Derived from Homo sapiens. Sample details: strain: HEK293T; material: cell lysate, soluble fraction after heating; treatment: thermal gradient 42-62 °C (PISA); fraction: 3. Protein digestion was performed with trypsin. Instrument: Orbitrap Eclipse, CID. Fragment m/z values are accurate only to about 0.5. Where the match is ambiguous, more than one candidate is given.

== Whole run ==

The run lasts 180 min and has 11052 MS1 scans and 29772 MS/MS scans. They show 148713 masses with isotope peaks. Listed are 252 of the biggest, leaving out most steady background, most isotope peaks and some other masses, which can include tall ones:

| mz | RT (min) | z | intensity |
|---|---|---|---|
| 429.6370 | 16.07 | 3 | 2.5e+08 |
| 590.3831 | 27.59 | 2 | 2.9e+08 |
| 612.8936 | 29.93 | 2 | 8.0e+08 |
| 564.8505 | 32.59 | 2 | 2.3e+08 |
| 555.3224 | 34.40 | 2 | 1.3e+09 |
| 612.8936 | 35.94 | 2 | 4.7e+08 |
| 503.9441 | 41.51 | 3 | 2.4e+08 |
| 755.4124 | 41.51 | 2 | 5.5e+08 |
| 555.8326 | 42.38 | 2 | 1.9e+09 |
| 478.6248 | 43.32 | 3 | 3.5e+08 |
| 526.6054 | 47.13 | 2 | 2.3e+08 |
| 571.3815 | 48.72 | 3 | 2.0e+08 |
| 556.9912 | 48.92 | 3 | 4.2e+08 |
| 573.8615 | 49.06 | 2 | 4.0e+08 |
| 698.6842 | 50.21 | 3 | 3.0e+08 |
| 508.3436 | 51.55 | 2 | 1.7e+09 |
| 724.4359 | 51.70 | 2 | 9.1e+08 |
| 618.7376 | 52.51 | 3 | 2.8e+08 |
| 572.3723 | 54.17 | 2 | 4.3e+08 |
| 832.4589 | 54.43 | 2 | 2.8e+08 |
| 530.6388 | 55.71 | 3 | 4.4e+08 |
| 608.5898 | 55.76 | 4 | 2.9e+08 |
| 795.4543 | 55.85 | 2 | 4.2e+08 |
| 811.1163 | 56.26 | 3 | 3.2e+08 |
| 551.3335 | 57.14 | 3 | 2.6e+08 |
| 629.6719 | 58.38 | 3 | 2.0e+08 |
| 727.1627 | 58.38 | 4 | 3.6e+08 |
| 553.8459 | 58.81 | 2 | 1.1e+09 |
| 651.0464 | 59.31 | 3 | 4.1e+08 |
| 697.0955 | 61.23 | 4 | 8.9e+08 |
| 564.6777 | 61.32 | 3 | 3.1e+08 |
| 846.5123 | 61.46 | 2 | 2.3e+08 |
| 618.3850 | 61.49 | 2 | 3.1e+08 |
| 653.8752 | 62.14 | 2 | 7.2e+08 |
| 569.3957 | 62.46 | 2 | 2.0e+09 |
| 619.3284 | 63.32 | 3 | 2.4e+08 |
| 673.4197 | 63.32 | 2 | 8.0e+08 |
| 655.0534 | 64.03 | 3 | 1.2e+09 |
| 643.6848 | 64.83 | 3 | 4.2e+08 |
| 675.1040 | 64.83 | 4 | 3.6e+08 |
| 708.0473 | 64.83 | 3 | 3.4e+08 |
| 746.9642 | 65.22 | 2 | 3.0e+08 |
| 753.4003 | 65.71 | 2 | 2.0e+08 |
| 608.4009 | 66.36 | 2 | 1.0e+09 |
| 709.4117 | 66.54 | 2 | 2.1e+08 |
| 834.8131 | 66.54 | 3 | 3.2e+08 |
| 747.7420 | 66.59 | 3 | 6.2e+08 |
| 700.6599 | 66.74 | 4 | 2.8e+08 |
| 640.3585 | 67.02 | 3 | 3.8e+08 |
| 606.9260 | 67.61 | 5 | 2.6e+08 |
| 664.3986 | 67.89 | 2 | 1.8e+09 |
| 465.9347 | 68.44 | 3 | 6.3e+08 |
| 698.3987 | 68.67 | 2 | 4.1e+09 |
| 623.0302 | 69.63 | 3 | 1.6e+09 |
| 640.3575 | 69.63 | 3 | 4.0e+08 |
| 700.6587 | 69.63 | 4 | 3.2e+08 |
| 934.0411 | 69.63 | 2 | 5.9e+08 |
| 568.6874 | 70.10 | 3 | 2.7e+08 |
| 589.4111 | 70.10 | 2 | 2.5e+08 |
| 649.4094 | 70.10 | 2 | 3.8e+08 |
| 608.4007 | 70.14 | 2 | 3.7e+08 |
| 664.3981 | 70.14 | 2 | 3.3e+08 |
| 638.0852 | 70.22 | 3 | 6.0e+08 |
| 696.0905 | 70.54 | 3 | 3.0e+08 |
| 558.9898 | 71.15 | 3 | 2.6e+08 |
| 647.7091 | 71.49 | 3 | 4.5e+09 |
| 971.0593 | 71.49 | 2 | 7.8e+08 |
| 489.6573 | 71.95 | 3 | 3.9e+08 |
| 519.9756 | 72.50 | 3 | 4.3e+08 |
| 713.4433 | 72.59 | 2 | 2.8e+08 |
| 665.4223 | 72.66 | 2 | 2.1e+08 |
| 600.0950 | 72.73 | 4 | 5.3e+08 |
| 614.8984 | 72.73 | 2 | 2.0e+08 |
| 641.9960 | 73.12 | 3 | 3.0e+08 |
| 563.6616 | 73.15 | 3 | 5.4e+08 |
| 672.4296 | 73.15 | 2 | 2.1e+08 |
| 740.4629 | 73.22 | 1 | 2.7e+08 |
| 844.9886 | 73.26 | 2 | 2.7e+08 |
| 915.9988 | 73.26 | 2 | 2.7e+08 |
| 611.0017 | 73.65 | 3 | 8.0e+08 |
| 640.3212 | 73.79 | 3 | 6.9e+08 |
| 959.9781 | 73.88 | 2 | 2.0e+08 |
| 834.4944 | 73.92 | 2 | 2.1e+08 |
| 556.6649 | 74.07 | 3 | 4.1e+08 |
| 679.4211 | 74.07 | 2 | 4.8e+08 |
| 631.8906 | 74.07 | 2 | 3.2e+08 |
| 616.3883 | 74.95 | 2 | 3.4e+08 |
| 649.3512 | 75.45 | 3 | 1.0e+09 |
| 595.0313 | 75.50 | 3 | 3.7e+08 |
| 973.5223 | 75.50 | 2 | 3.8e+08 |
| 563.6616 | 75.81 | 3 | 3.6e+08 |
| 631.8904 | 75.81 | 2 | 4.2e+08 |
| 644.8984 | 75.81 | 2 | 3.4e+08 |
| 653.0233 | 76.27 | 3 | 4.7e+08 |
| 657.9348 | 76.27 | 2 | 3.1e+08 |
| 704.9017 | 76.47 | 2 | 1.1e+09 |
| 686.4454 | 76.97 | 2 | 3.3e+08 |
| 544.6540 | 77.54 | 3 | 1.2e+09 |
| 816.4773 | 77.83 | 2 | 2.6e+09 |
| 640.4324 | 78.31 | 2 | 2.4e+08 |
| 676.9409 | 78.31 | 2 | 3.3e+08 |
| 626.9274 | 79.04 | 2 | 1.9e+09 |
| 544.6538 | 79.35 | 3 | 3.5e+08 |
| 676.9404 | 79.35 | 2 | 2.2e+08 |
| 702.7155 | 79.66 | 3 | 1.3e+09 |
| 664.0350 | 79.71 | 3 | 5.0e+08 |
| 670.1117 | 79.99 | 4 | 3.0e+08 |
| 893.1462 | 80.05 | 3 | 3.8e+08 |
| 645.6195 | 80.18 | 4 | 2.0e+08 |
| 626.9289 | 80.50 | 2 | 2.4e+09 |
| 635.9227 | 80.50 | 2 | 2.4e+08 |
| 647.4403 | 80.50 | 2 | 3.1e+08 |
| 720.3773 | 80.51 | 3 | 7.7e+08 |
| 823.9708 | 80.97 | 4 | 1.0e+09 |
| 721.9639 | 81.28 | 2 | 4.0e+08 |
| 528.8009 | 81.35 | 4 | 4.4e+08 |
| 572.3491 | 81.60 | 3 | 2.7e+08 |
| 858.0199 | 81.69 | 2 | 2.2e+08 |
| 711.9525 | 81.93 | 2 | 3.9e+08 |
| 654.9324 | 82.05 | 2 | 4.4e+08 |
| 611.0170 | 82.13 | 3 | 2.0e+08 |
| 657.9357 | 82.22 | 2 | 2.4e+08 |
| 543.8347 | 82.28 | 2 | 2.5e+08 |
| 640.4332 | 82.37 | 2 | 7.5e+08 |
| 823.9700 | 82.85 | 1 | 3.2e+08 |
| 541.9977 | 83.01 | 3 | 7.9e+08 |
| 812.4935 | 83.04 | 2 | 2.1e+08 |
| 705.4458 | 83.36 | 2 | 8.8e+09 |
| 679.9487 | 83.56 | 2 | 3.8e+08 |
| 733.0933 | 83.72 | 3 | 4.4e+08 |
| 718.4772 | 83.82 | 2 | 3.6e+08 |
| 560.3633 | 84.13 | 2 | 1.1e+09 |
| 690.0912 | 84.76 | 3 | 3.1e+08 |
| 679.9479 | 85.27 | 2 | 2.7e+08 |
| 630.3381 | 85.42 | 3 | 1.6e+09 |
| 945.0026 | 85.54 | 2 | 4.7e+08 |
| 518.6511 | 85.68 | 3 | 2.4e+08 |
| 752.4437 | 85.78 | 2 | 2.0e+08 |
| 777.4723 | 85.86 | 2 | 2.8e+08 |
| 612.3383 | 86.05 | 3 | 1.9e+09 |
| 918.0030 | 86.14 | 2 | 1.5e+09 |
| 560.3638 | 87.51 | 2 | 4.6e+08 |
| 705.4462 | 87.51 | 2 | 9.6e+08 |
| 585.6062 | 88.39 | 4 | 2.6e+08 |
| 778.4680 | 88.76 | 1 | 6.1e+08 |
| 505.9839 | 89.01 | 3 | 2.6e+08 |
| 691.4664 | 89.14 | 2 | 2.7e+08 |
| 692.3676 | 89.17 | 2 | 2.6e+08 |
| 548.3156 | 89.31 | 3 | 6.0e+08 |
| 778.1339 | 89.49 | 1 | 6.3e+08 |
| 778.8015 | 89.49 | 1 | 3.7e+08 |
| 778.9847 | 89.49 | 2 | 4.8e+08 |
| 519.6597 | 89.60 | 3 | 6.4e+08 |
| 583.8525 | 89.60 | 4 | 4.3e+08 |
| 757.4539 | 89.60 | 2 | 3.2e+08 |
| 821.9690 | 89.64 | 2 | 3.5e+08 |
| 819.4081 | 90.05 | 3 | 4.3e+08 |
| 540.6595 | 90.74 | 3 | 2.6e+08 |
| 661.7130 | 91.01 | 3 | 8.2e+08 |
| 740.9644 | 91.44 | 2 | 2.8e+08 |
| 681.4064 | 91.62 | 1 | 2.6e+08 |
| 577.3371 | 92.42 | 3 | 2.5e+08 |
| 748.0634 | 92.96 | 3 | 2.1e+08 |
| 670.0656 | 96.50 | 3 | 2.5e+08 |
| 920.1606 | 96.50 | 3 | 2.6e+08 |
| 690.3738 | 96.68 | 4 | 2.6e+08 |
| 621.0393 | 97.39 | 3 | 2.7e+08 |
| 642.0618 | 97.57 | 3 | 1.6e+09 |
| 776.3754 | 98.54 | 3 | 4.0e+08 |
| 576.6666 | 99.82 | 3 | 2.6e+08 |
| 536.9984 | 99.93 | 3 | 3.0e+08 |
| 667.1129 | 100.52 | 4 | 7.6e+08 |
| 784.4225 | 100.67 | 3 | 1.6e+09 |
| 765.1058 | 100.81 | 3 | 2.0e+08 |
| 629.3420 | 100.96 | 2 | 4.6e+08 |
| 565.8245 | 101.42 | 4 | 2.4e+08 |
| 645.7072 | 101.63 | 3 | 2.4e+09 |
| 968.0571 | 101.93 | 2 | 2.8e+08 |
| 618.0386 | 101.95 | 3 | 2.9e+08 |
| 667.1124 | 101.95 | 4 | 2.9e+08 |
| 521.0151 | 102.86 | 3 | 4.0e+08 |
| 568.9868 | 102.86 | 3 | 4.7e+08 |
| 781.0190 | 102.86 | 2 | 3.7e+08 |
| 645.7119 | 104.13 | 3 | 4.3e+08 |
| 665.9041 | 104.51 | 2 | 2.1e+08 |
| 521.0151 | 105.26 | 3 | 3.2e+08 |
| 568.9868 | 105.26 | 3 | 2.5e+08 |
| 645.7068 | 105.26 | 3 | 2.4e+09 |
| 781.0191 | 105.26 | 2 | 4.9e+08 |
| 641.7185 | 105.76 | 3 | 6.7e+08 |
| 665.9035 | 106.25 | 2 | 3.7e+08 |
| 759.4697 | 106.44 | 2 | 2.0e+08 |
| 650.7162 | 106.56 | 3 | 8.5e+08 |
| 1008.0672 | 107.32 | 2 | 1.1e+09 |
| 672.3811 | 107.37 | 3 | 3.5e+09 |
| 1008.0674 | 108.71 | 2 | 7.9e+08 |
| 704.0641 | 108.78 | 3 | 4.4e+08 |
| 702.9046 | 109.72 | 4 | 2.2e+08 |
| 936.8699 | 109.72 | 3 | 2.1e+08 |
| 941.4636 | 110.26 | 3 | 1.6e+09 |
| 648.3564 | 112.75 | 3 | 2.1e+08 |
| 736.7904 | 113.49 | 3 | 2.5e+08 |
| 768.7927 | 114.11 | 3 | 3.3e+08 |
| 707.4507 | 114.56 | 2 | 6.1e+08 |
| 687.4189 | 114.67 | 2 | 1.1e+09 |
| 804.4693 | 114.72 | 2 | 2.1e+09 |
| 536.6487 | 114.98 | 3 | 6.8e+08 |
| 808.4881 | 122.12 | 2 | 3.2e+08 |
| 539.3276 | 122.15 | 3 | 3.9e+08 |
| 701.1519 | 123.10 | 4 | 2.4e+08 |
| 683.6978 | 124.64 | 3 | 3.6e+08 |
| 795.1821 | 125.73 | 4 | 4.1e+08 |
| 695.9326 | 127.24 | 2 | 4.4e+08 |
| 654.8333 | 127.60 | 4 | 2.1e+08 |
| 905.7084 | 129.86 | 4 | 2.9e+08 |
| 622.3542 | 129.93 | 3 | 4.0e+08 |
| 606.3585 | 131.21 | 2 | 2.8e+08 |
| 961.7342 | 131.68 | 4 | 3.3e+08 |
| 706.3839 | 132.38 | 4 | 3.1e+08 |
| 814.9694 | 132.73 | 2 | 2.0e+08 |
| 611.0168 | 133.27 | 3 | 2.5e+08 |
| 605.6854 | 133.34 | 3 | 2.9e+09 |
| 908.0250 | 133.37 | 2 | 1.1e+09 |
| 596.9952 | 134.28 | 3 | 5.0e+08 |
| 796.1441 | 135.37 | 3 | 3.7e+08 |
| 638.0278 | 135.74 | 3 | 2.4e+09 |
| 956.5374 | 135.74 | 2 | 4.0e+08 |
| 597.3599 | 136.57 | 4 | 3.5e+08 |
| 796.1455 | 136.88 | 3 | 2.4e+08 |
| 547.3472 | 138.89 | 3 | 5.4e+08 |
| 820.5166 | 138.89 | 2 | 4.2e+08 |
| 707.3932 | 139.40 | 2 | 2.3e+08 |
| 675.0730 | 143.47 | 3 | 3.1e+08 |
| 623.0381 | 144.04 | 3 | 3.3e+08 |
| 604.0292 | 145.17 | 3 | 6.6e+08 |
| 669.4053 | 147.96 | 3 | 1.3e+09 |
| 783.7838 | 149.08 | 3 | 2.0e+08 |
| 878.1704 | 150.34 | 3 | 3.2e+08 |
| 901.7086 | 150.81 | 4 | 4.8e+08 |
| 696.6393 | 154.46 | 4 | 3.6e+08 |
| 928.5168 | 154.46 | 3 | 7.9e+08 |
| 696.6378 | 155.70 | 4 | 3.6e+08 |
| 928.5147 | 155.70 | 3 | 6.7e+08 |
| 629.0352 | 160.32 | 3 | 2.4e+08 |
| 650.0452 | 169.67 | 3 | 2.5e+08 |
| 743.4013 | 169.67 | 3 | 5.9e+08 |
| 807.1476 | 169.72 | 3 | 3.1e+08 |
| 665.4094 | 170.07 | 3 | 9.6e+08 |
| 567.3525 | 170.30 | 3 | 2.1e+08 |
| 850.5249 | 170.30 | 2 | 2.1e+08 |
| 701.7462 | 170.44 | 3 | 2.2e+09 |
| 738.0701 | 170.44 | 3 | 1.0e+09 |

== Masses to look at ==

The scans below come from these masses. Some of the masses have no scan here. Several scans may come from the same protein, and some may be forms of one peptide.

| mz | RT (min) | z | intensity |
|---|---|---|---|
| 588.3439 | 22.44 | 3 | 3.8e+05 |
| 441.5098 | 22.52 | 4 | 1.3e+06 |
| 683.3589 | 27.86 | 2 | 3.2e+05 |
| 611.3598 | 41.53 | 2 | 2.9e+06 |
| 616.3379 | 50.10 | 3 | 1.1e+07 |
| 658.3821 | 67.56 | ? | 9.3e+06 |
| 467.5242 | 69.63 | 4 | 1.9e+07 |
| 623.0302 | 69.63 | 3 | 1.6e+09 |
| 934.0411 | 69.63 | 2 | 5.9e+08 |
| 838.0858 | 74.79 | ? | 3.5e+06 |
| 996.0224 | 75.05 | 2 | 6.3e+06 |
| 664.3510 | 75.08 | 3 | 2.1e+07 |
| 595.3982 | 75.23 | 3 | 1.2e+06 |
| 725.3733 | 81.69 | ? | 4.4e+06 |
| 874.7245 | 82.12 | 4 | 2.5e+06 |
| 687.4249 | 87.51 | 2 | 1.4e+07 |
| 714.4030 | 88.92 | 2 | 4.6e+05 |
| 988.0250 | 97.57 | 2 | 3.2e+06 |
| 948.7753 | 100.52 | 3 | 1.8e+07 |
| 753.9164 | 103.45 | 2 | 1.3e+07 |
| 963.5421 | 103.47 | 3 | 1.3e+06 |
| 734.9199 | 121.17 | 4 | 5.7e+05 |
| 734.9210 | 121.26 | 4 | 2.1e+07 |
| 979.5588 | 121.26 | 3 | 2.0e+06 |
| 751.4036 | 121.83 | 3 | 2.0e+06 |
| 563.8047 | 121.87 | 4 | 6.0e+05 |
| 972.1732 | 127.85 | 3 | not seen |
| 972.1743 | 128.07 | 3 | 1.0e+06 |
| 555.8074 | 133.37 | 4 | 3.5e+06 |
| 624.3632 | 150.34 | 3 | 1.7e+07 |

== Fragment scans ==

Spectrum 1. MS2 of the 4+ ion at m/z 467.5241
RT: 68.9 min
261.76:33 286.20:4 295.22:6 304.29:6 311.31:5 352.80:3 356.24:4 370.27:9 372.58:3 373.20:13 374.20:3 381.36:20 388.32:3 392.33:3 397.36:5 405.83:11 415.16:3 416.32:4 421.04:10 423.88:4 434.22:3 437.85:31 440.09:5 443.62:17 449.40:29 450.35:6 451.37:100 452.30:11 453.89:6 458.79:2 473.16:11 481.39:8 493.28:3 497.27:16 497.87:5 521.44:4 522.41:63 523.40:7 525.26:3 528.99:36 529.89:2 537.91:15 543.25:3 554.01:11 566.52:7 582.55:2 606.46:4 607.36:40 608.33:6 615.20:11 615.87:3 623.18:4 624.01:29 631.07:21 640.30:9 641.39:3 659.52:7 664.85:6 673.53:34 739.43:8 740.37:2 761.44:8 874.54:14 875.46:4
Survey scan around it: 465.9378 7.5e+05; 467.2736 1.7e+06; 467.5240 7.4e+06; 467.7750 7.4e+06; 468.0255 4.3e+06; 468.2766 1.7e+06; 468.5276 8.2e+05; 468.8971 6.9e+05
Peak assignments: {"y1": 451.37, "y2": 522.41, "y2++": 261.76, "y6++": 453.89, "y7++": 497.27, "y8++": 554.01, "y9++": 582.55, "y10++": 631.07, "b1": 392.33, "b2": 493.28, "b3": 607.36, "b5": 761.44, "b5++": 381.36, "b6": 874.54, "b6++": 437.85, "b8++": 537.91, "b10++": 624.01, "b11++": 673.53, "b8-H2O++": 528.99, "y1 M+1": 452.30, "y2 M+1": 523.40, "b3 M+1": 608.33, "b6 M+1": 875.46}
Peptide: (+304.21)-STNPGISIGDVAK(+304.21) [high, 99%]

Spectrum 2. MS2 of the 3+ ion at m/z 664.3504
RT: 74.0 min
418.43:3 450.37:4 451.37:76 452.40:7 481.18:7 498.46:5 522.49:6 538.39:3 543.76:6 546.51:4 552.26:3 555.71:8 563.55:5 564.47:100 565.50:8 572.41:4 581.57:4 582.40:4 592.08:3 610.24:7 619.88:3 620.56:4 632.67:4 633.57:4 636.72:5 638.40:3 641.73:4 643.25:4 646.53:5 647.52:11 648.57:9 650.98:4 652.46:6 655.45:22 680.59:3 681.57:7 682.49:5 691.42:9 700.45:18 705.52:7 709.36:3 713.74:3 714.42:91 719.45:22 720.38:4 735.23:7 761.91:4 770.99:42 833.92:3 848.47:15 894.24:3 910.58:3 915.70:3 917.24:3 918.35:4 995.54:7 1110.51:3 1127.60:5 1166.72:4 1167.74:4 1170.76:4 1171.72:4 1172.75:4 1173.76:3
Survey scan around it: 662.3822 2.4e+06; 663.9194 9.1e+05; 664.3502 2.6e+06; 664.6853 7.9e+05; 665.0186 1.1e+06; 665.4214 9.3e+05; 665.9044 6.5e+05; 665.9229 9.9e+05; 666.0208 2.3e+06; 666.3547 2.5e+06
Peak assignments: {"y1": 451.37, "y2": 564.47, "y6++": 572.41, "b4": 719.45, "b5": 848.47, "b6": 995.54, "b7": 1110.51, "b9++": 714.42, "b10++": 770.99, "y3-NH3": 646.53, "a4": 691.42, "y1 M+1": 452.40, "y2 M+1": 565.50, "b4 M+1": 720.38}
Peptide: (+304.21)-SNNVEM(+15.99)DW(+31.99)VLK(+304.21) [fairly high, 85%]

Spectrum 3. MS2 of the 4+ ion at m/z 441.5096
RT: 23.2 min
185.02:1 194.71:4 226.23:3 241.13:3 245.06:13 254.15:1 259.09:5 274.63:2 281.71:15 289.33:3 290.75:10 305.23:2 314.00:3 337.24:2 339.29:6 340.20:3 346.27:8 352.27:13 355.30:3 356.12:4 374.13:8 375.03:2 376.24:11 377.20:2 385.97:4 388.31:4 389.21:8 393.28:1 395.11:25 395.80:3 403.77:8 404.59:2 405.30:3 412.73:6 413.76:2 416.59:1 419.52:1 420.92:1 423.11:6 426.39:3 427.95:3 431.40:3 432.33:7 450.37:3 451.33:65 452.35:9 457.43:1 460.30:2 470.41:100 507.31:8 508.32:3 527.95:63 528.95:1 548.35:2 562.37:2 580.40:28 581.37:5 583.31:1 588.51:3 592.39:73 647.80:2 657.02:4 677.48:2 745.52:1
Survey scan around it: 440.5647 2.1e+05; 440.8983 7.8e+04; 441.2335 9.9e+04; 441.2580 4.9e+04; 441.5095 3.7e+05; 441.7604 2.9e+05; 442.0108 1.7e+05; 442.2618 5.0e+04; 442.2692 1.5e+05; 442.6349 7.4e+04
Peak assignments: {"y1": 451.33, "y2": 580.40, "y2++": 290.75, "y4++": 412.73, "b1": 376.24, "b2": 507.31, "b3++": 470.41, "b4++": 527.95, "b5++": 592.39, "b6++": 657.02, "y2-H2O": 562.37, "b1 M+1": 377.20, "y1 M+1": 452.35, "b2 M+1": 508.32, "y2 M+1": 581.37}
Peptide: (+304.21)-AMK(+304.21)DEEK(+304.21) [high, 99%]

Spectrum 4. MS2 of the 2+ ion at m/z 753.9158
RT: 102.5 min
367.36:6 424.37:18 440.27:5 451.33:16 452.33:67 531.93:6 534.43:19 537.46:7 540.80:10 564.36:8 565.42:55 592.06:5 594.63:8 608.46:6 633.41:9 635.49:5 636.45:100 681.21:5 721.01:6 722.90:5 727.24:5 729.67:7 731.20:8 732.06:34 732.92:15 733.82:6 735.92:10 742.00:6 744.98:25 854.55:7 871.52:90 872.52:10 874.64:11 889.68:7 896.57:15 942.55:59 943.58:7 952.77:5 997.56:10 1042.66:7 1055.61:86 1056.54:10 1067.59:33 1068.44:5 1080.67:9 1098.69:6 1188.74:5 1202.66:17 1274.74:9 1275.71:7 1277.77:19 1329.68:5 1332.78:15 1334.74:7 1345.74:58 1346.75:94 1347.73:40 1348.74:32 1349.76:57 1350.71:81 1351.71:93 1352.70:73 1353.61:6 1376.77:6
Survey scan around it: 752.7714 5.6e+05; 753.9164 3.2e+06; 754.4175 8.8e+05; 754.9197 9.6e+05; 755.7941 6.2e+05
Peak assignments: {"y7": 871.52, "y8": 942.55, "y9": 1055.61, "b1": 452.33, "b2": 565.42, "b3": 636.45, "b5": 896.57, "b6": 997.56, "b7": 1098.69, "b9": 1332.78, "y7-NH3": 854.55, "b7-H2O": 1080.67, "a1": 424.37, "a2": 537.46, "a3": 608.46, "parent-H2O++": 744.98, "y7 M+1": 872.52, "y8 M+1": 943.58, "y9 M+1": 1056.54}
Peptide: (+304.21)-FLAPYTTFSR [high, 99%]

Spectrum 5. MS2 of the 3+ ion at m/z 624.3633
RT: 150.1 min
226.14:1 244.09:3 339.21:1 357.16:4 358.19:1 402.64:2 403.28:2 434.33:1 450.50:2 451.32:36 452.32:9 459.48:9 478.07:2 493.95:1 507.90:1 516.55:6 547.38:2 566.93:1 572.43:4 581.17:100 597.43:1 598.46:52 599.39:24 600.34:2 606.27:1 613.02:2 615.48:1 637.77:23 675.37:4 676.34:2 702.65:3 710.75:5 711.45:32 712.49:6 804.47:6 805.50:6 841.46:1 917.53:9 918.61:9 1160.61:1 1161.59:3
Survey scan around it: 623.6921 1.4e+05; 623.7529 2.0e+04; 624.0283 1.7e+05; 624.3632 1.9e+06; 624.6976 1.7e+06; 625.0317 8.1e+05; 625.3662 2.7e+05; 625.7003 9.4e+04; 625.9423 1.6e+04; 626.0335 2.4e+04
Peak assignments: {"y1": 451.32, "y2": 598.46, "y3": 711.45, "b2": 547.38, "b3": 675.37, "b4": 804.47, "b5": 917.53, "b5++": 459.48, "b6++": 516.55, "b7": 1160.61, "b7++": 581.17, "b8++": 637.77, "y1 M+1": 452.32, "y2 M+1": 599.39, "b3 M+1": 676.34, "y3 M+1": 712.49}
Peptide: (+304.21)-ELQELNELFK(+304.21) [high, 99%]

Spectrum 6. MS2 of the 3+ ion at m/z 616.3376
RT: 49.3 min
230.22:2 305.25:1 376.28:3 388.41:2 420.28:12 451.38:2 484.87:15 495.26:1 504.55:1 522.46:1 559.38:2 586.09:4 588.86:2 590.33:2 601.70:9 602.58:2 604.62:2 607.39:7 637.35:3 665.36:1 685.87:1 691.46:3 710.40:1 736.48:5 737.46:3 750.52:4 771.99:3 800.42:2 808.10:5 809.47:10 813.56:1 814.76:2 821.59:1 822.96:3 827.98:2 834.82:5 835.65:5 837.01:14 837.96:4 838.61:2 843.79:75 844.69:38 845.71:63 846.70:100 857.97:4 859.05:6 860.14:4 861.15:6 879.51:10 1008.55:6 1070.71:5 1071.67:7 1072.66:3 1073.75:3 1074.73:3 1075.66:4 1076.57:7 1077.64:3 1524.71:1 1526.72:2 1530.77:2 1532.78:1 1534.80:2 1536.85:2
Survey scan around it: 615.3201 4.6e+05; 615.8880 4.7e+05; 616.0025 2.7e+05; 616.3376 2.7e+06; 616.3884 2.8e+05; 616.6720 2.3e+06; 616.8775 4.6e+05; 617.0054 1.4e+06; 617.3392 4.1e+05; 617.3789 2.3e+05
Peak assignments: {"y2": 607.39, "y4++": 420.28, "y5++": 484.87, "y9++": 736.48, "b1": 376.28, "b3": 637.35, "b4": 750.52, "b5": 879.51, "b6": 1008.55, "b9++": 837.01, "y3-NH3": 691.46, "b9-H2O++": 827.98}
Peptide: (+304.21)-ATC(+57.02)LEEMTK(+304.21)R [fairly high, 90%]

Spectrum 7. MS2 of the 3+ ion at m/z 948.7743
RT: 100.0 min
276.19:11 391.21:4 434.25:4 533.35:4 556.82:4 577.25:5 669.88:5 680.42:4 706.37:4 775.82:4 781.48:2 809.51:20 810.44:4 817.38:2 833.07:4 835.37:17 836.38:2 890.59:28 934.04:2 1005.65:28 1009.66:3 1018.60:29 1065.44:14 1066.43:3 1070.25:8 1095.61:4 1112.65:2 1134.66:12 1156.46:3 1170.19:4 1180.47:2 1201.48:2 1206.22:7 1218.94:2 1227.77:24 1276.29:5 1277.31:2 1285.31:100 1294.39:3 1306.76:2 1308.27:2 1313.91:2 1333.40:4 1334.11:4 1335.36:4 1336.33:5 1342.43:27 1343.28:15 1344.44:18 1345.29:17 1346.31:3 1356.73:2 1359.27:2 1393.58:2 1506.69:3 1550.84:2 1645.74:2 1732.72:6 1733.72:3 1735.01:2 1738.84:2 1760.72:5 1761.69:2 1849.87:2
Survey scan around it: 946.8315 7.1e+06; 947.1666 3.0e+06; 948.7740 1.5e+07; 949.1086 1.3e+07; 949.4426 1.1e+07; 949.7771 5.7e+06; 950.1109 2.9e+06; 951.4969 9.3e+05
Peak assignments: {"y2": 276.19, "y3": 391.21, "y5": 577.25, "y6": 706.37, "y7": 835.37, "y9": 1065.44, "y10": 1180.47, "y11": 1294.39, "y12": 1393.58, "y13": 1506.69, "y15": 1732.72, "y17++": 1018.60, "y19++": 1156.46, "y20++": 1206.22, "b1": 434.25, "b2": 533.35, "b3": 680.42, "b4": 809.51, "b6": 1112.65, "b6++": 556.82, "b8++": 669.88, "b10": 1550.84, "b10++": 775.82, "b11++": 833.07, "b12++": 890.59, "b14++": 1005.65, "b15++": 1070.25, "b16++": 1134.66, "b17++": 1170.19, "b18++": 1227.77, "b19++": 1285.31, "y7-H2O": 817.38, "y17-H2O++": 1009.66, "b6-NH3": 1095.61, "a4": 781.48, "b4 M+1": 810.44, "y7 M+1": 836.38, "y9 M+1": 1066.43, "y15 M+1": 1733.72}
Peptide: (+304.21)-EVFEFRPELVNDDDEEADDTR [high, 99%]

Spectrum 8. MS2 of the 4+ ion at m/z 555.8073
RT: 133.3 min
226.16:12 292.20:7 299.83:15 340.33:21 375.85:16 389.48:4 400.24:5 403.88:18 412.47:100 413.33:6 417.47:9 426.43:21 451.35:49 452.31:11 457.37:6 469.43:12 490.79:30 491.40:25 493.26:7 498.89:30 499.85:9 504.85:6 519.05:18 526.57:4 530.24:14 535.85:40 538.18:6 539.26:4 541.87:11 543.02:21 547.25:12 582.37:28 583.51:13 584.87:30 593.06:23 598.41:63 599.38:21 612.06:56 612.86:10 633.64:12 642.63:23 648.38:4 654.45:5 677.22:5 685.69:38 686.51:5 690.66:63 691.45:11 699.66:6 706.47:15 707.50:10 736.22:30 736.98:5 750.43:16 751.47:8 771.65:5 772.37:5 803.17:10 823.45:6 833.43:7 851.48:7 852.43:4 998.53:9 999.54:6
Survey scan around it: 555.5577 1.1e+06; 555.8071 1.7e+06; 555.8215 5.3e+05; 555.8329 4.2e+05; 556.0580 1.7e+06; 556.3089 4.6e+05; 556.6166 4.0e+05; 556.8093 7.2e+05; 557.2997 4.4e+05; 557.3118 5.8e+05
Peak assignments: {"y1": 451.35, "y1++": 226.16, "y2": 598.41, "y2++": 299.83, "y4++": 412.47, "y5++": 469.43, "y6++": 519.05, "y7++": 612.06, "y8++": 685.69, "y9++": 736.22, "y10++": 771.65, "b2": 582.37, "b4": 750.43, "b5": 851.48, "b6": 998.53, "b7++": 593.06, "b8++": 642.63, "b9++": 699.66, "b5-H2O": 833.43, "b6-H2O++": 490.79, "b8-H2O++": 633.64, "b9-H2O++": 690.66, "b11-H2O++": 803.17, "y1 M+1": 452.31, "b2 M+1": 583.51, "y2 M+1": 599.38, "b4 M+1": 751.47, "b5 M+1": 852.43, "b6 M+1": 999.54}
Peptide: (+304.21)-NYPATFWVNPQFK(+304.21) [high, 99%]

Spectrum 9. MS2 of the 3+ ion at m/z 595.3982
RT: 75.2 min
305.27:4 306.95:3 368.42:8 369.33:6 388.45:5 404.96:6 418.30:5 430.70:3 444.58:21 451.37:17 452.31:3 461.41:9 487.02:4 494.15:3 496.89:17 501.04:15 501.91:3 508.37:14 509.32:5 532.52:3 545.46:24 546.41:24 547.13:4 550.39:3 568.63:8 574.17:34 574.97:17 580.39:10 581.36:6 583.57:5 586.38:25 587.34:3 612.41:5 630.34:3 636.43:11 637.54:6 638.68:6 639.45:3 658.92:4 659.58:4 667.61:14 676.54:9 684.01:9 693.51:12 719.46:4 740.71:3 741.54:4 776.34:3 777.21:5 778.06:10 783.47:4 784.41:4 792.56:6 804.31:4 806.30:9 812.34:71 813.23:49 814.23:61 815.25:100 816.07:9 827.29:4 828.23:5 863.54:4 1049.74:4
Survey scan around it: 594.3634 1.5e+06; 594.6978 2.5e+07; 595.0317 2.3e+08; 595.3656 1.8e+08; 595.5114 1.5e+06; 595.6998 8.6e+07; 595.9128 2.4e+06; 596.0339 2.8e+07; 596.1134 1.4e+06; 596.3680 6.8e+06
Peak assignments: {"y1": 451.37, "y2": 580.39, "y3": 693.51, "y4": 792.56, "y5": 863.54, "b3++": 461.41, "b4++": 496.89, "b7++": 667.61, "y3-NH3": 676.54, "y1 M+1": 452.31}
Peptide: (+304.21)-K(+304.21)ALAVLEK(+304.21) [fairly high, 90%]

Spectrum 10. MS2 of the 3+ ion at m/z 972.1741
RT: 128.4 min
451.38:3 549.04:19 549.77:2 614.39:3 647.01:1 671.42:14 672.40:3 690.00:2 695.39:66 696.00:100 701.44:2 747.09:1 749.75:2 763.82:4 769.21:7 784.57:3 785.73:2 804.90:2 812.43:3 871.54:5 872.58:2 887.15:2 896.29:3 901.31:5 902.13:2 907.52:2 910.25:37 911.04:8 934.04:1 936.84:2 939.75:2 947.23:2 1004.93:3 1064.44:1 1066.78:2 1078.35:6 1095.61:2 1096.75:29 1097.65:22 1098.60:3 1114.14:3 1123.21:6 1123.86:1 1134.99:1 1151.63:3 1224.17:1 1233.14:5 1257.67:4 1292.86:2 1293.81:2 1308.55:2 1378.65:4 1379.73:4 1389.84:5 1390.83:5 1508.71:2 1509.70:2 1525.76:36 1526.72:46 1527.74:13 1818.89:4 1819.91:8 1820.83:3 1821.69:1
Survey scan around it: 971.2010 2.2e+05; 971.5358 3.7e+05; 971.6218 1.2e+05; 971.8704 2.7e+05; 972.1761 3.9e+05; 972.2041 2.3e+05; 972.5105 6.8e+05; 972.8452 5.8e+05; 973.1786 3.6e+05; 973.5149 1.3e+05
Peak assignments: {"y1": 451.38, "y2": 614.39, "y3": 671.42, "y4": 784.57, "y5": 871.54, "y7": 1096.75, "y7++": 549.04, "y9": 1292.86, "y10": 1389.84, "y10++": 695.39, "y11++": 769.21, "y16++": 1078.35, "y20++": 1257.67, "b12": 1378.65, "b13": 1525.76, "b16": 1818.89, "b16++": 910.25, "y3 M+1": 672.40, "y4 M+1": 785.73, "y5 M+1": 872.58, "y7 M+1": 1097.65, "y9 M+1": 1293.81, "b12 M+1": 1379.73}
Peptide: C(+57.02)LQSGTLFRDEAFPPVPQSLGYK(+304.21) [high, 99%]

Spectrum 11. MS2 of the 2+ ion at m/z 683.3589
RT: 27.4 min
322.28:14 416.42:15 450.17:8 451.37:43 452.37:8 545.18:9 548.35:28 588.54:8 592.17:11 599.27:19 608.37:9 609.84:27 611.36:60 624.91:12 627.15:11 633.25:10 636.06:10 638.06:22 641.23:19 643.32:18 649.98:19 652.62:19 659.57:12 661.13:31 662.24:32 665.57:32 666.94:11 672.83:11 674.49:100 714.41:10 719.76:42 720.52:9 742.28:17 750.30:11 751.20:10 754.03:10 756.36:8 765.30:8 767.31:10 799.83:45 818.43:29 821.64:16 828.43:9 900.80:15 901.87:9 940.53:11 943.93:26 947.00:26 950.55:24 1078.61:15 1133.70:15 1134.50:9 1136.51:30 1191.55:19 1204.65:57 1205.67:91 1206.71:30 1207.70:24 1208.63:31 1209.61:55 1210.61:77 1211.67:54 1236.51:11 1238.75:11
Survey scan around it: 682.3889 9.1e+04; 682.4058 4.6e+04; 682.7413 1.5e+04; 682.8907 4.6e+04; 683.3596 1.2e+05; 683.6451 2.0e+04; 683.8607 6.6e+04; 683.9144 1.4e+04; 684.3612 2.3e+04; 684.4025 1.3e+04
Peak assignments: {"y3": 416.42, "y4": 545.18, "y6": 818.43, "b3": 548.35, "b6": 950.55, "b7": 1078.61, "b8": 1191.55, "b4-H2O": 643.32, "parent-H2O++": 674.49}
Peptide: (+304.21)-GGEIC(+57.02)EQLR [high, 99%]

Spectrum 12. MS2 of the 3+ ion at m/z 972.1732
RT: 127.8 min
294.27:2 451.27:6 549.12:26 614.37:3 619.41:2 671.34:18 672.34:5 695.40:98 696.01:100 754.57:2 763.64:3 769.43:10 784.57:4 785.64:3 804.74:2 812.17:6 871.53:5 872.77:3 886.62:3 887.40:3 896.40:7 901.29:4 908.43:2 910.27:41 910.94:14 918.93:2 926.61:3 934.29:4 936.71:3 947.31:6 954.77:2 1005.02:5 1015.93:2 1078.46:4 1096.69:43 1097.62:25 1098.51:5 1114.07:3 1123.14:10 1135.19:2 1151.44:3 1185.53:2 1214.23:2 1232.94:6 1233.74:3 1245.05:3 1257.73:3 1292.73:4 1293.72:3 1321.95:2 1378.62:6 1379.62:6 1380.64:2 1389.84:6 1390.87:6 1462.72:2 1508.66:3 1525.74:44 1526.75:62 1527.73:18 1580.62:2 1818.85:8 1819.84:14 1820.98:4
The same precursor as scan 10. The peaks in common include that scan's y4, y5, y7, y7++, y9, y10, y10++ and y11++.
Peak assignments: {"y1": 451.27, "y2": 614.37, "y3": 671.34, "y4": 784.57, "y5": 871.53, "y7": 1096.69, "y7++": 549.12, "y9": 1292.73, "y10": 1389.84, "y10++": 695.40, "y11++": 769.43, "y14++": 926.61, "y15++": 1005.02, "b12": 1378.62, "b13": 1525.74, "b13++": 763.64, "b14++": 812.17, "b16": 1818.85, "b16++": 910.27, "b13-NH3": 1508.66, "y3 M+1": 672.34, "y4 M+1": 785.64, "y7 M+1": 1097.62, "y9 M+1": 1293.72, "b12 M+1": 1379.62}
Peptide: C(+57.02)LQSGTLFRDEAFPPVPQSLGYK(+304.21) [high, 99%]

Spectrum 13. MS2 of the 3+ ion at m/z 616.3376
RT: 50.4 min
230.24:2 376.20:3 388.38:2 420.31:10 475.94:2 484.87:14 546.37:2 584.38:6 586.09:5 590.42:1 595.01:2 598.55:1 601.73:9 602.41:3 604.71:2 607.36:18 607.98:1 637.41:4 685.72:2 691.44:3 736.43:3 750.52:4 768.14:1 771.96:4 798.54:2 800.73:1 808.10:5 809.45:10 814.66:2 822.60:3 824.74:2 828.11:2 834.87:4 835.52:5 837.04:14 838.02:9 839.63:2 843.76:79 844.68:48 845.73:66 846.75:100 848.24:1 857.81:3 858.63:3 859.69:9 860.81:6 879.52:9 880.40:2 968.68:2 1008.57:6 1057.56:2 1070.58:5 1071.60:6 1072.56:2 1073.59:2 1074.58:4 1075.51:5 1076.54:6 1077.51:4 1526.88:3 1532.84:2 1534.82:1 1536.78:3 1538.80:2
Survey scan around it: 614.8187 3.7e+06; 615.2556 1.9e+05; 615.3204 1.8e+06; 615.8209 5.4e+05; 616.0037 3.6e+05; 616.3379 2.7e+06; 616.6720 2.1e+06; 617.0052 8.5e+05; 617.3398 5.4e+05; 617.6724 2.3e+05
The same precursor as scan 6. The peaks in common include scan 6's b4, b5, b6, b9++, y2, y4++, y5++ and y9++.
Peak assignments: {"y2": 607.36, "y4": 839.63, "y4++": 420.31, "y5": 968.68, "y5++": 484.87, "y9++": 736.43, "b1": 376.20, "b3": 637.41, "b4": 750.52, "b5": 879.52, "b6": 1008.57, "b9++": 837.04, "y3-NH3": 691.44, "y4-NH3": 822.60, "b9-H2O++": 828.11, "b5 M+1": 880.40}
Peptide: (+304.21)-ATC(+57.02)LEEMTK(+304.21)R [fairly high, 90%]

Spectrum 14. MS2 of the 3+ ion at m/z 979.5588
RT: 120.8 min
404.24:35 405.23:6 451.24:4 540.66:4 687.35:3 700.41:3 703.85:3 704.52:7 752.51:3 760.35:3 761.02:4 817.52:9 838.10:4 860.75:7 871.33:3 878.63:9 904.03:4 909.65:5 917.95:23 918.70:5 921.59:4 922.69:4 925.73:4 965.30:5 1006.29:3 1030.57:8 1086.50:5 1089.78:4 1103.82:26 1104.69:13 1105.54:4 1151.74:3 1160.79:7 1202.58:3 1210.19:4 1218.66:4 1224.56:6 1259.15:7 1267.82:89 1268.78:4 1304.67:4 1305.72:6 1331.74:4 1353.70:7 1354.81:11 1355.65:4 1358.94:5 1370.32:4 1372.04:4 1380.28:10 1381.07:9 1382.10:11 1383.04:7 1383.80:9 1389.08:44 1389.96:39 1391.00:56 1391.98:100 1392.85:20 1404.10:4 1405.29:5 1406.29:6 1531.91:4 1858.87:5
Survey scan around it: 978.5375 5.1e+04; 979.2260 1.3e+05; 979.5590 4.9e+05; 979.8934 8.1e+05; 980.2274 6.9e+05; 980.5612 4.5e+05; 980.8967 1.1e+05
Peak assignments: {"y4": 404.24, "y8": 878.63, "y12": 1304.67, "b3++": 540.66, "b10++": 917.95, "b12++": 1030.57, "b19++": 1382.10, "b6-H2O": 1389.08, "y10 or b13++": 1103.82, "y4 M+1": 405.23, "b6-H2O M+1": 1389.96}
Peptide: (+304.21)-WK(+304.21)RPTELLSNPQFIVDGATR [high, 99%]

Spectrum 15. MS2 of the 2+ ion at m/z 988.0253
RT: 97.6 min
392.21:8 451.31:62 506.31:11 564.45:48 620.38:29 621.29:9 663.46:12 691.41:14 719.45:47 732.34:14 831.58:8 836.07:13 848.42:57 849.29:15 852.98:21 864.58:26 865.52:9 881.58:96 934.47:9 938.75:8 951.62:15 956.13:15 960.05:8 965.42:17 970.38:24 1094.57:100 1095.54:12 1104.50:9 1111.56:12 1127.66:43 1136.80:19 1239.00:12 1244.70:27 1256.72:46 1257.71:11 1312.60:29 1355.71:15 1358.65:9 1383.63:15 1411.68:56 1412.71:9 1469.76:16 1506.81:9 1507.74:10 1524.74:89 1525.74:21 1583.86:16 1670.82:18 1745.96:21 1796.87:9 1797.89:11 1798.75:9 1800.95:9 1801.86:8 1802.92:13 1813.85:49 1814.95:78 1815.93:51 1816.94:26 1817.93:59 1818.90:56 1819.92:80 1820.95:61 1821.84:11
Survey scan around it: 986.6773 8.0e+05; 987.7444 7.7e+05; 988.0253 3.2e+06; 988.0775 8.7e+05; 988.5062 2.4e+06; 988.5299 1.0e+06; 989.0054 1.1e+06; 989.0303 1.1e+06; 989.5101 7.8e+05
Relative to scan 2, this peptide measures about 15.99 Da lighter. Shared peaks include that scan's b4, b5, y1 and y2. Shifted by that mass: that scan's b7 to 1094.57.
Peak assignments: {"y1": 451.31, "y2": 564.45, "y3": 663.46, "y4": 881.58, "y6": 1127.66, "y7": 1256.72, "y8": 1355.71, "y9": 1469.76, "y10": 1583.86, "b1": 392.21, "b2": 506.31, "b3": 620.38, "b4": 719.45, "b5": 848.42, "b7": 1094.57, "b8": 1312.60, "b9": 1411.68, "b10": 1524.74, "y4-NH3": 864.58, "b5-NH3": 831.58, "b10-H2O": 1506.81, "b10-NH3": 1507.74, "a4": 691.41, "b3 M+1": 621.29, "b5 M+1": 849.29, "y4-NH3 M+1": 865.52, "b7 M+1": 1095.54, "y7 M+1": 1257.71, "b9 M+1": 1412.71, "b10 M+1": 1525.74}
Peptide: (+304.21)-SNNVEMDW(+31.99)VLK(+304.21) [fairly high, 90%]

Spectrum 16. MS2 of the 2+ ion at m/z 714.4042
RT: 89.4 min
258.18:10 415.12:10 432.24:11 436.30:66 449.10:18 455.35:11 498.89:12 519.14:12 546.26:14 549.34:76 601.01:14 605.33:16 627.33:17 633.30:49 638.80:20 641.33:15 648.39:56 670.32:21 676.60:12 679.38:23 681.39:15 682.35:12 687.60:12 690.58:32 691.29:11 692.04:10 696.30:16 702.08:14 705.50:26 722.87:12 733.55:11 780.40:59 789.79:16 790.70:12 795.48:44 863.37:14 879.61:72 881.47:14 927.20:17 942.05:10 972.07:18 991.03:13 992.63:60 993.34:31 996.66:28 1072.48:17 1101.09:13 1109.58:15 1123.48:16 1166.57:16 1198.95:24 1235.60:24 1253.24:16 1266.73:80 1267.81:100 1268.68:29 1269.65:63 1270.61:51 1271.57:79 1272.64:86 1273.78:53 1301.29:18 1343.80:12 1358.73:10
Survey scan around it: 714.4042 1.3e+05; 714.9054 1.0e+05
Peak assignments: {"y4": 432.24, "y5": 519.14, "y7": 633.30, "y8": 780.40, "y9": 879.61, "y10": 992.63, "b1": 436.30, "b2": 549.34, "b3": 648.39, "b4": 795.48, "b7": 996.66, "b8": 1109.58, "b9": 1166.57, "b10-H2O": 1235.60, "parent-H2O++": 705.50}
Peptide: (+304.21)-MIVFGGSLGSR [high, 99%]

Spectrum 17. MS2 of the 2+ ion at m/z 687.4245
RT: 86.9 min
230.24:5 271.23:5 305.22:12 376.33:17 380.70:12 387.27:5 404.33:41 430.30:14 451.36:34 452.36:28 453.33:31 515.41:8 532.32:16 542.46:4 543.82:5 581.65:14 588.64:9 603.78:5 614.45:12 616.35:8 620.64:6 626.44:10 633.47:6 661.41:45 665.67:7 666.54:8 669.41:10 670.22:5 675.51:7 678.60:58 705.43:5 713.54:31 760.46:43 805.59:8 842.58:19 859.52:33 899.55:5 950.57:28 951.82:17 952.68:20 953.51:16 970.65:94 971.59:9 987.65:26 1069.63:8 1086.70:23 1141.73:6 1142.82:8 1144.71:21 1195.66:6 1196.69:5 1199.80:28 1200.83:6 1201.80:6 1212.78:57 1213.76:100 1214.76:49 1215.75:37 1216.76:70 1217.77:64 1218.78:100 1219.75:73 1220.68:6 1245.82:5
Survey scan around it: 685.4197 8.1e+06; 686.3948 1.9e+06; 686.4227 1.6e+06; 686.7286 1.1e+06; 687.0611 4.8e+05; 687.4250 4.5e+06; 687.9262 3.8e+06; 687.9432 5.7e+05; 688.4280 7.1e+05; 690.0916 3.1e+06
Peak assignments: {"y3": 387.27, "y5": 614.45, "y6": 713.54, "y7": 842.58, "y8": 970.65, "b1": 404.33, "b2": 532.32, "b3": 661.41, "b4": 760.46, "b5": 859.52, "b6": 987.65, "b7": 1086.70, "b8": 1199.80, "y2-NH3": 271.23, "y8-H2O": 952.68, "b7-NH3": 1069.63, "a1": 376.33, "a3": 633.47, "parent-H2O++": 678.60, "y8 M+1": 971.59, "b8 M+1": 1200.83}
Peptide: (+304.21)-VQEVVQVLR [high, 99%]

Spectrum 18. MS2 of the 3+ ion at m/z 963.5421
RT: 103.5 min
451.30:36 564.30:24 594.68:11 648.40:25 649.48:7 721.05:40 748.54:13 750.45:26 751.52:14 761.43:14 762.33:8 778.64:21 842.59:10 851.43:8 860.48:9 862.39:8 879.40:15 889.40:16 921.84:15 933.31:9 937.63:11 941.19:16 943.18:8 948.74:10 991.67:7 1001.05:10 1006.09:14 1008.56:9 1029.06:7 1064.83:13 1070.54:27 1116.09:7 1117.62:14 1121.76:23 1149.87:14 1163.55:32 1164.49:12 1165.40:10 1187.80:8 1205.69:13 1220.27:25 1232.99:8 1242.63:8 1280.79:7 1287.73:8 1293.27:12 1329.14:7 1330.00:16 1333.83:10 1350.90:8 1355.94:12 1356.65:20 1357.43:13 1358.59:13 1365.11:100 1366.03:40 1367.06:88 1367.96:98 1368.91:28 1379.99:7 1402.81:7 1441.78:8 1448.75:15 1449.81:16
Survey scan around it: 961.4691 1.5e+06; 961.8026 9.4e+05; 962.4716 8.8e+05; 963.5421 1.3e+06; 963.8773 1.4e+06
Peak assignments: {"y1": 451.30, "y2": 564.30, "y3": 750.45, "y4": 879.40, "y5": 1008.56, "y6++": 721.05, "y7++": 778.64, "y8++": 842.59, "y10++": 921.84, "y13++": 1064.83, "y16++": 1242.63, "b3": 648.40, "b4": 761.43, "b5": 889.40, "b9": 1205.69, "b10": 1333.83, "b11": 1448.75, "b12++": 941.19, "b14++": 1070.54, "b15++": 1163.55, "y4-NH3": 862.39, "b8-NH3": 1117.62, "b3 M+1": 649.48, "y3 M+1": 751.52, "b4 M+1": 762.33, "b11 M+1": 1449.81}
Peptide: (+304.21)-TLELQASSAQDK(+304.21)EEWIK(+304.21) [high, 99%]

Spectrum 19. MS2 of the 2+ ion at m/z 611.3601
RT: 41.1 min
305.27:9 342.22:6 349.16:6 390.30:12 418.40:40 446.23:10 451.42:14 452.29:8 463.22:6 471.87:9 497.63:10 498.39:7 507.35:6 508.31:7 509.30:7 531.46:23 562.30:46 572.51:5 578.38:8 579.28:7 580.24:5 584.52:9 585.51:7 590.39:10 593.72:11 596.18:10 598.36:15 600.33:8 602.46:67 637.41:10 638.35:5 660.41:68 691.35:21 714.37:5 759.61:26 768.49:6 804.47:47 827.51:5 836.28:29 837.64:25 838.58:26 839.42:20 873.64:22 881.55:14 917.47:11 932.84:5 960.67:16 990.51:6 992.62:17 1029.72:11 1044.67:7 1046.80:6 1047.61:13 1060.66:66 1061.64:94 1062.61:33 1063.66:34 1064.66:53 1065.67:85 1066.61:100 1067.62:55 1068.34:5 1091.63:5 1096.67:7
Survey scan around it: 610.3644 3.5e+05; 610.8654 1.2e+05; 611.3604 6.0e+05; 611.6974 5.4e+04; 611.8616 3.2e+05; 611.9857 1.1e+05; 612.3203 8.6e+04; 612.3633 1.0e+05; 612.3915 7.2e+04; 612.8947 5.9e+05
Peak assignments: {"y3": 349.16, "y4": 463.22, "y5": 562.30, "y6": 691.35, "y7": 804.47, "b1": 418.40, "b2": 531.46, "b3": 660.41, "b4": 759.61, "b5": 873.64, "b6": 960.67, "b7": 1047.61, "y4-NH3": 446.23, "b7-H2O": 1029.72, "a1": 390.30, "parent-H2O++": 602.46}
Peptide: (+304.21)-LLEVNSSR [high, 99%]

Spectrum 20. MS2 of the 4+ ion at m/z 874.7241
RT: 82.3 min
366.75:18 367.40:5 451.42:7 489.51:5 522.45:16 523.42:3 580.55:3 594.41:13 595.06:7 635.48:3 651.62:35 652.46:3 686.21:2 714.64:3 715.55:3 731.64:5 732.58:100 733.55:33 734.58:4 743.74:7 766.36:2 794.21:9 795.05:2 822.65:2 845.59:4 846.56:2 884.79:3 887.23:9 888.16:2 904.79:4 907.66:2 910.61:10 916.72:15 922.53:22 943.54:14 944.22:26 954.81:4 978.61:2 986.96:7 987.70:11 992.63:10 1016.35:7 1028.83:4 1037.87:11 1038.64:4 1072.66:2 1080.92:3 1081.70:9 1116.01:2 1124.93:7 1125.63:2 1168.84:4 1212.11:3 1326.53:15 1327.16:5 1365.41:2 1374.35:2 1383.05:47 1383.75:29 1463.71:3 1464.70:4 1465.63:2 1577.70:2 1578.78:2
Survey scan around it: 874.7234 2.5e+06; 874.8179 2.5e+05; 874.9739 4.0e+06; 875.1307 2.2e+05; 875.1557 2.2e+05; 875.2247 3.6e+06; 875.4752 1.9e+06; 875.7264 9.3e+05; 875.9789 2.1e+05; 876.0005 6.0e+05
Peak assignments: {"y1": 451.42, "y2": 522.45, "y3": 635.48, "y4": 732.58, "y4++": 366.75, "y5": 845.59, "b6++": 489.51, "b8++": 594.41, "b9++": 651.62, "b11++": 743.74, "b12++": 794.21, "b13++": 822.65, "b14++": 887.23, "b15++": 943.54, "b17++": 1037.87, "b19++": 1124.93, "b23++": 1326.53, "b24++": 1383.05, "y4-H2O": 714.64, "y4-NH3": 715.55, "y2 M+1": 523.42, "y4 M+1": 733.55, "y5 M+1": 846.56}
Peptide: (+304.21)-LTSTNRPINPSTGELSTSSSSNDIPIAK(+304.21) [high, 99%]

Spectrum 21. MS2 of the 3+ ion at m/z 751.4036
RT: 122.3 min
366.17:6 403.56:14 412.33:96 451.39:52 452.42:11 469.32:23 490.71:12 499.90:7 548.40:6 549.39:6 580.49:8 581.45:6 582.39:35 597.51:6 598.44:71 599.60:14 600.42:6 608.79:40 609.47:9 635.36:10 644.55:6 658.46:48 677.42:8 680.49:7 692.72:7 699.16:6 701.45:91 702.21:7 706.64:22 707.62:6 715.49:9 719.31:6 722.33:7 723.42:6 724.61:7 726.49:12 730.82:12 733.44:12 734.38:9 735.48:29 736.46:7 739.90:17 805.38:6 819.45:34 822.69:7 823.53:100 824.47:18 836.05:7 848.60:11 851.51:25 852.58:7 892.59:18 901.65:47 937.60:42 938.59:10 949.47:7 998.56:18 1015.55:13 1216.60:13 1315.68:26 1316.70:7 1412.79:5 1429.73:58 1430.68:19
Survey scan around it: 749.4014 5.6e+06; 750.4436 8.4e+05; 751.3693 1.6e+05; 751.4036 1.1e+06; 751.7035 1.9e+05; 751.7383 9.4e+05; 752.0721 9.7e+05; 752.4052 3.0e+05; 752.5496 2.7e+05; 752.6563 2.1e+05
Compared with scan 8, this peptide measures about 31.99 Da heavier. The peaks in common include that scan's b2, b5, b6, y1, y2, y4++ and y5++. Shifted by that mass, divided by the ion's charge: that scan's b7++ to 608.79, b8++ to 658.46, b9++ to 715.49, y8++ to 701.45.
Peak assignments: {"y1": 451.39, "y2": 598.44, "y3": 726.49, "y4": 823.53, "y4++": 412.33, "y5": 937.60, "y5++": 469.32, "y8++": 701.45, "y11++": 836.05, "b2": 582.39, "b5": 851.51, "b6": 998.56, "b6++": 499.90, "b7": 1216.60, "b7++": 608.79, "b8": 1315.68, "b8++": 658.46, "b9": 1429.73, "b9++": 715.49, "b12++": 901.65, "y2-H2O": 580.49, "b4-NH3": 733.44, "b6-H2O++": 490.71, "b9-NH3": 1412.79, "b9-H2O++": 706.64, "b12-H2O++": 892.59, "y1 M+1": 452.42, "y2 M+1": 599.60, "y4 M+1": 824.47, "b5 M+1": 852.58, "y5 M+1": 938.59, "b8 M+1": 1316.70, "b9 M+1": 1430.68}
Peptide: (+304.21)-NYPATFW(+31.99)VNPQFK(+304.21) [fairly high, 90%]

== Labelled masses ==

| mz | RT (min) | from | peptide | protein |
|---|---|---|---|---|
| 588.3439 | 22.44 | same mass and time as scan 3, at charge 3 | (+304.21)-AMK(+304.21)DEEK(+304.21) | TPM4 (or a close relative) |
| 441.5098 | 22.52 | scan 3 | (+304.21)-AMK(+304.21)DEEK(+304.21) | TPM4 (or a close relative) |
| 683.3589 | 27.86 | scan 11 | (+304.21)-GGEIC(+57.02)EQLR | VARS2 |
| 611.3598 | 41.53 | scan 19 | (+304.21)-LLEVNSSR | THTPA |
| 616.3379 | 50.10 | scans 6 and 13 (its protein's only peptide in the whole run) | (+304.21)-ATC(+57.02)LEEMTK(+304.21)R | QTRT1 (rests on one peptide) |
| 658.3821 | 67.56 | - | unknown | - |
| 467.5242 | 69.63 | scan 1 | (+304.21)-STNPGISIGDVAK(+304.21) | HMGB3 |
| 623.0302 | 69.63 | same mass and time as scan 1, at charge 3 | (+304.21)-STNPGISIGDVAK(+304.21) | HMGB3 |
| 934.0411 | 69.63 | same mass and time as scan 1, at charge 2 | (+304.21)-STNPGISIGDVAK(+304.21) | HMGB3 |
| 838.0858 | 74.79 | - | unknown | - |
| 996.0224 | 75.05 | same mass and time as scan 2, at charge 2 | (+304.21)-SNNVEM(+15.99)DW(+31.99)VLK(+304.21) | HNRNPH1 |
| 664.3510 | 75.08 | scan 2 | (+304.21)-SNNVEM(+15.99)DW(+31.99)VLK(+304.21) | HNRNPH1 |
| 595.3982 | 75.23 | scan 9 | (+304.21)-K(+304.21)ALAVLEK(+304.21) | ARHGAP17 |
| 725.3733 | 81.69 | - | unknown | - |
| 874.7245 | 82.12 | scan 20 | (+304.21)-LTSTNRPINPSTGELSTSSSSNDIPIAK(+304.21) | MCC |
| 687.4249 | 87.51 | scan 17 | (+304.21)-VQEVVQVLR | VARS2 |
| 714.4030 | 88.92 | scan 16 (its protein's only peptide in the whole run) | (+304.21)-MIVFGGSLGSR | FBXO42 (rests on one peptide) |
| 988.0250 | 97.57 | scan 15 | (+304.21)-SNNVEMDW(+31.99)VLK(+304.21) | HNRNPH1 |
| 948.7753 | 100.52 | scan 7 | (+304.21)-EVFEFRPELVNDDDEEADDTR | ZC3H15 |
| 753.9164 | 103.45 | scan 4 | (+304.21)-FLAPYTTFSR | PAAF1 |
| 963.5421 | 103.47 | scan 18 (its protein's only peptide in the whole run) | (+304.21)-TLELQASSAQDK(+304.21)EEWIK(+304.21) | FGD4 (rests on one peptide) |
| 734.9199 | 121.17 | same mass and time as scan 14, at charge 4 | (+304.21)-WK(+304.21)RPTELLSNPQFIVDGATR | CAPN1 |
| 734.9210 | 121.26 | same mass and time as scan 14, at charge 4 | (+304.21)-WK(+304.21)RPTELLSNPQFIVDGATR | CAPN1 |
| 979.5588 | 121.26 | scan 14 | (+304.21)-WK(+304.21)RPTELLSNPQFIVDGATR | CAPN1 |
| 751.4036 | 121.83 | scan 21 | (+304.21)-NYPATFW(+31.99)VNPQFK(+304.21) | CAPN1 |
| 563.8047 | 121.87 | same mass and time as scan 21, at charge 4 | (+304.21)-NYPATFW(+31.99)VNPQFK(+304.21) | CAPN1 |
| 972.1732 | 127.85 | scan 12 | C(+57.02)LQSGTLFRDEAFPPVPQSLGYK(+304.21) | CAPN1 |
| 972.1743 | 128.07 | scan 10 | C(+57.02)LQSGTLFRDEAFPPVPQSLGYK(+304.21) | CAPN1 |
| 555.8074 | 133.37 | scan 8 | (+304.21)-NYPATFWVNPQFK(+304.21) | CAPN1 |
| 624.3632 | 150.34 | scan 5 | (+304.21)-ELQELNELFK(+304.21) | ZC3H15 |

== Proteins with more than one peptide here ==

- Scans 5 and 7: 2 peptides of Zinc finger CCCH domain-containing protein 15 (ZC3H15, Q8WU90). These scans cover residues 77-86 and 293-313 of its 426 residues.
- Scans 8, 10, 12, 14 and 21: 3 peptides of Calpain-1 catalytic subunit (CAPN1, P07384). These scans cover residues 49-71, 85-104 and 386-398 of its 714 residues.
- Scans 11 and 17: 2 peptides of Valine--tRNA ligase, mitochondrial (VARS2, Q5ST30). These scans cover residues 226-234 and 906-914 of its 1063 residues.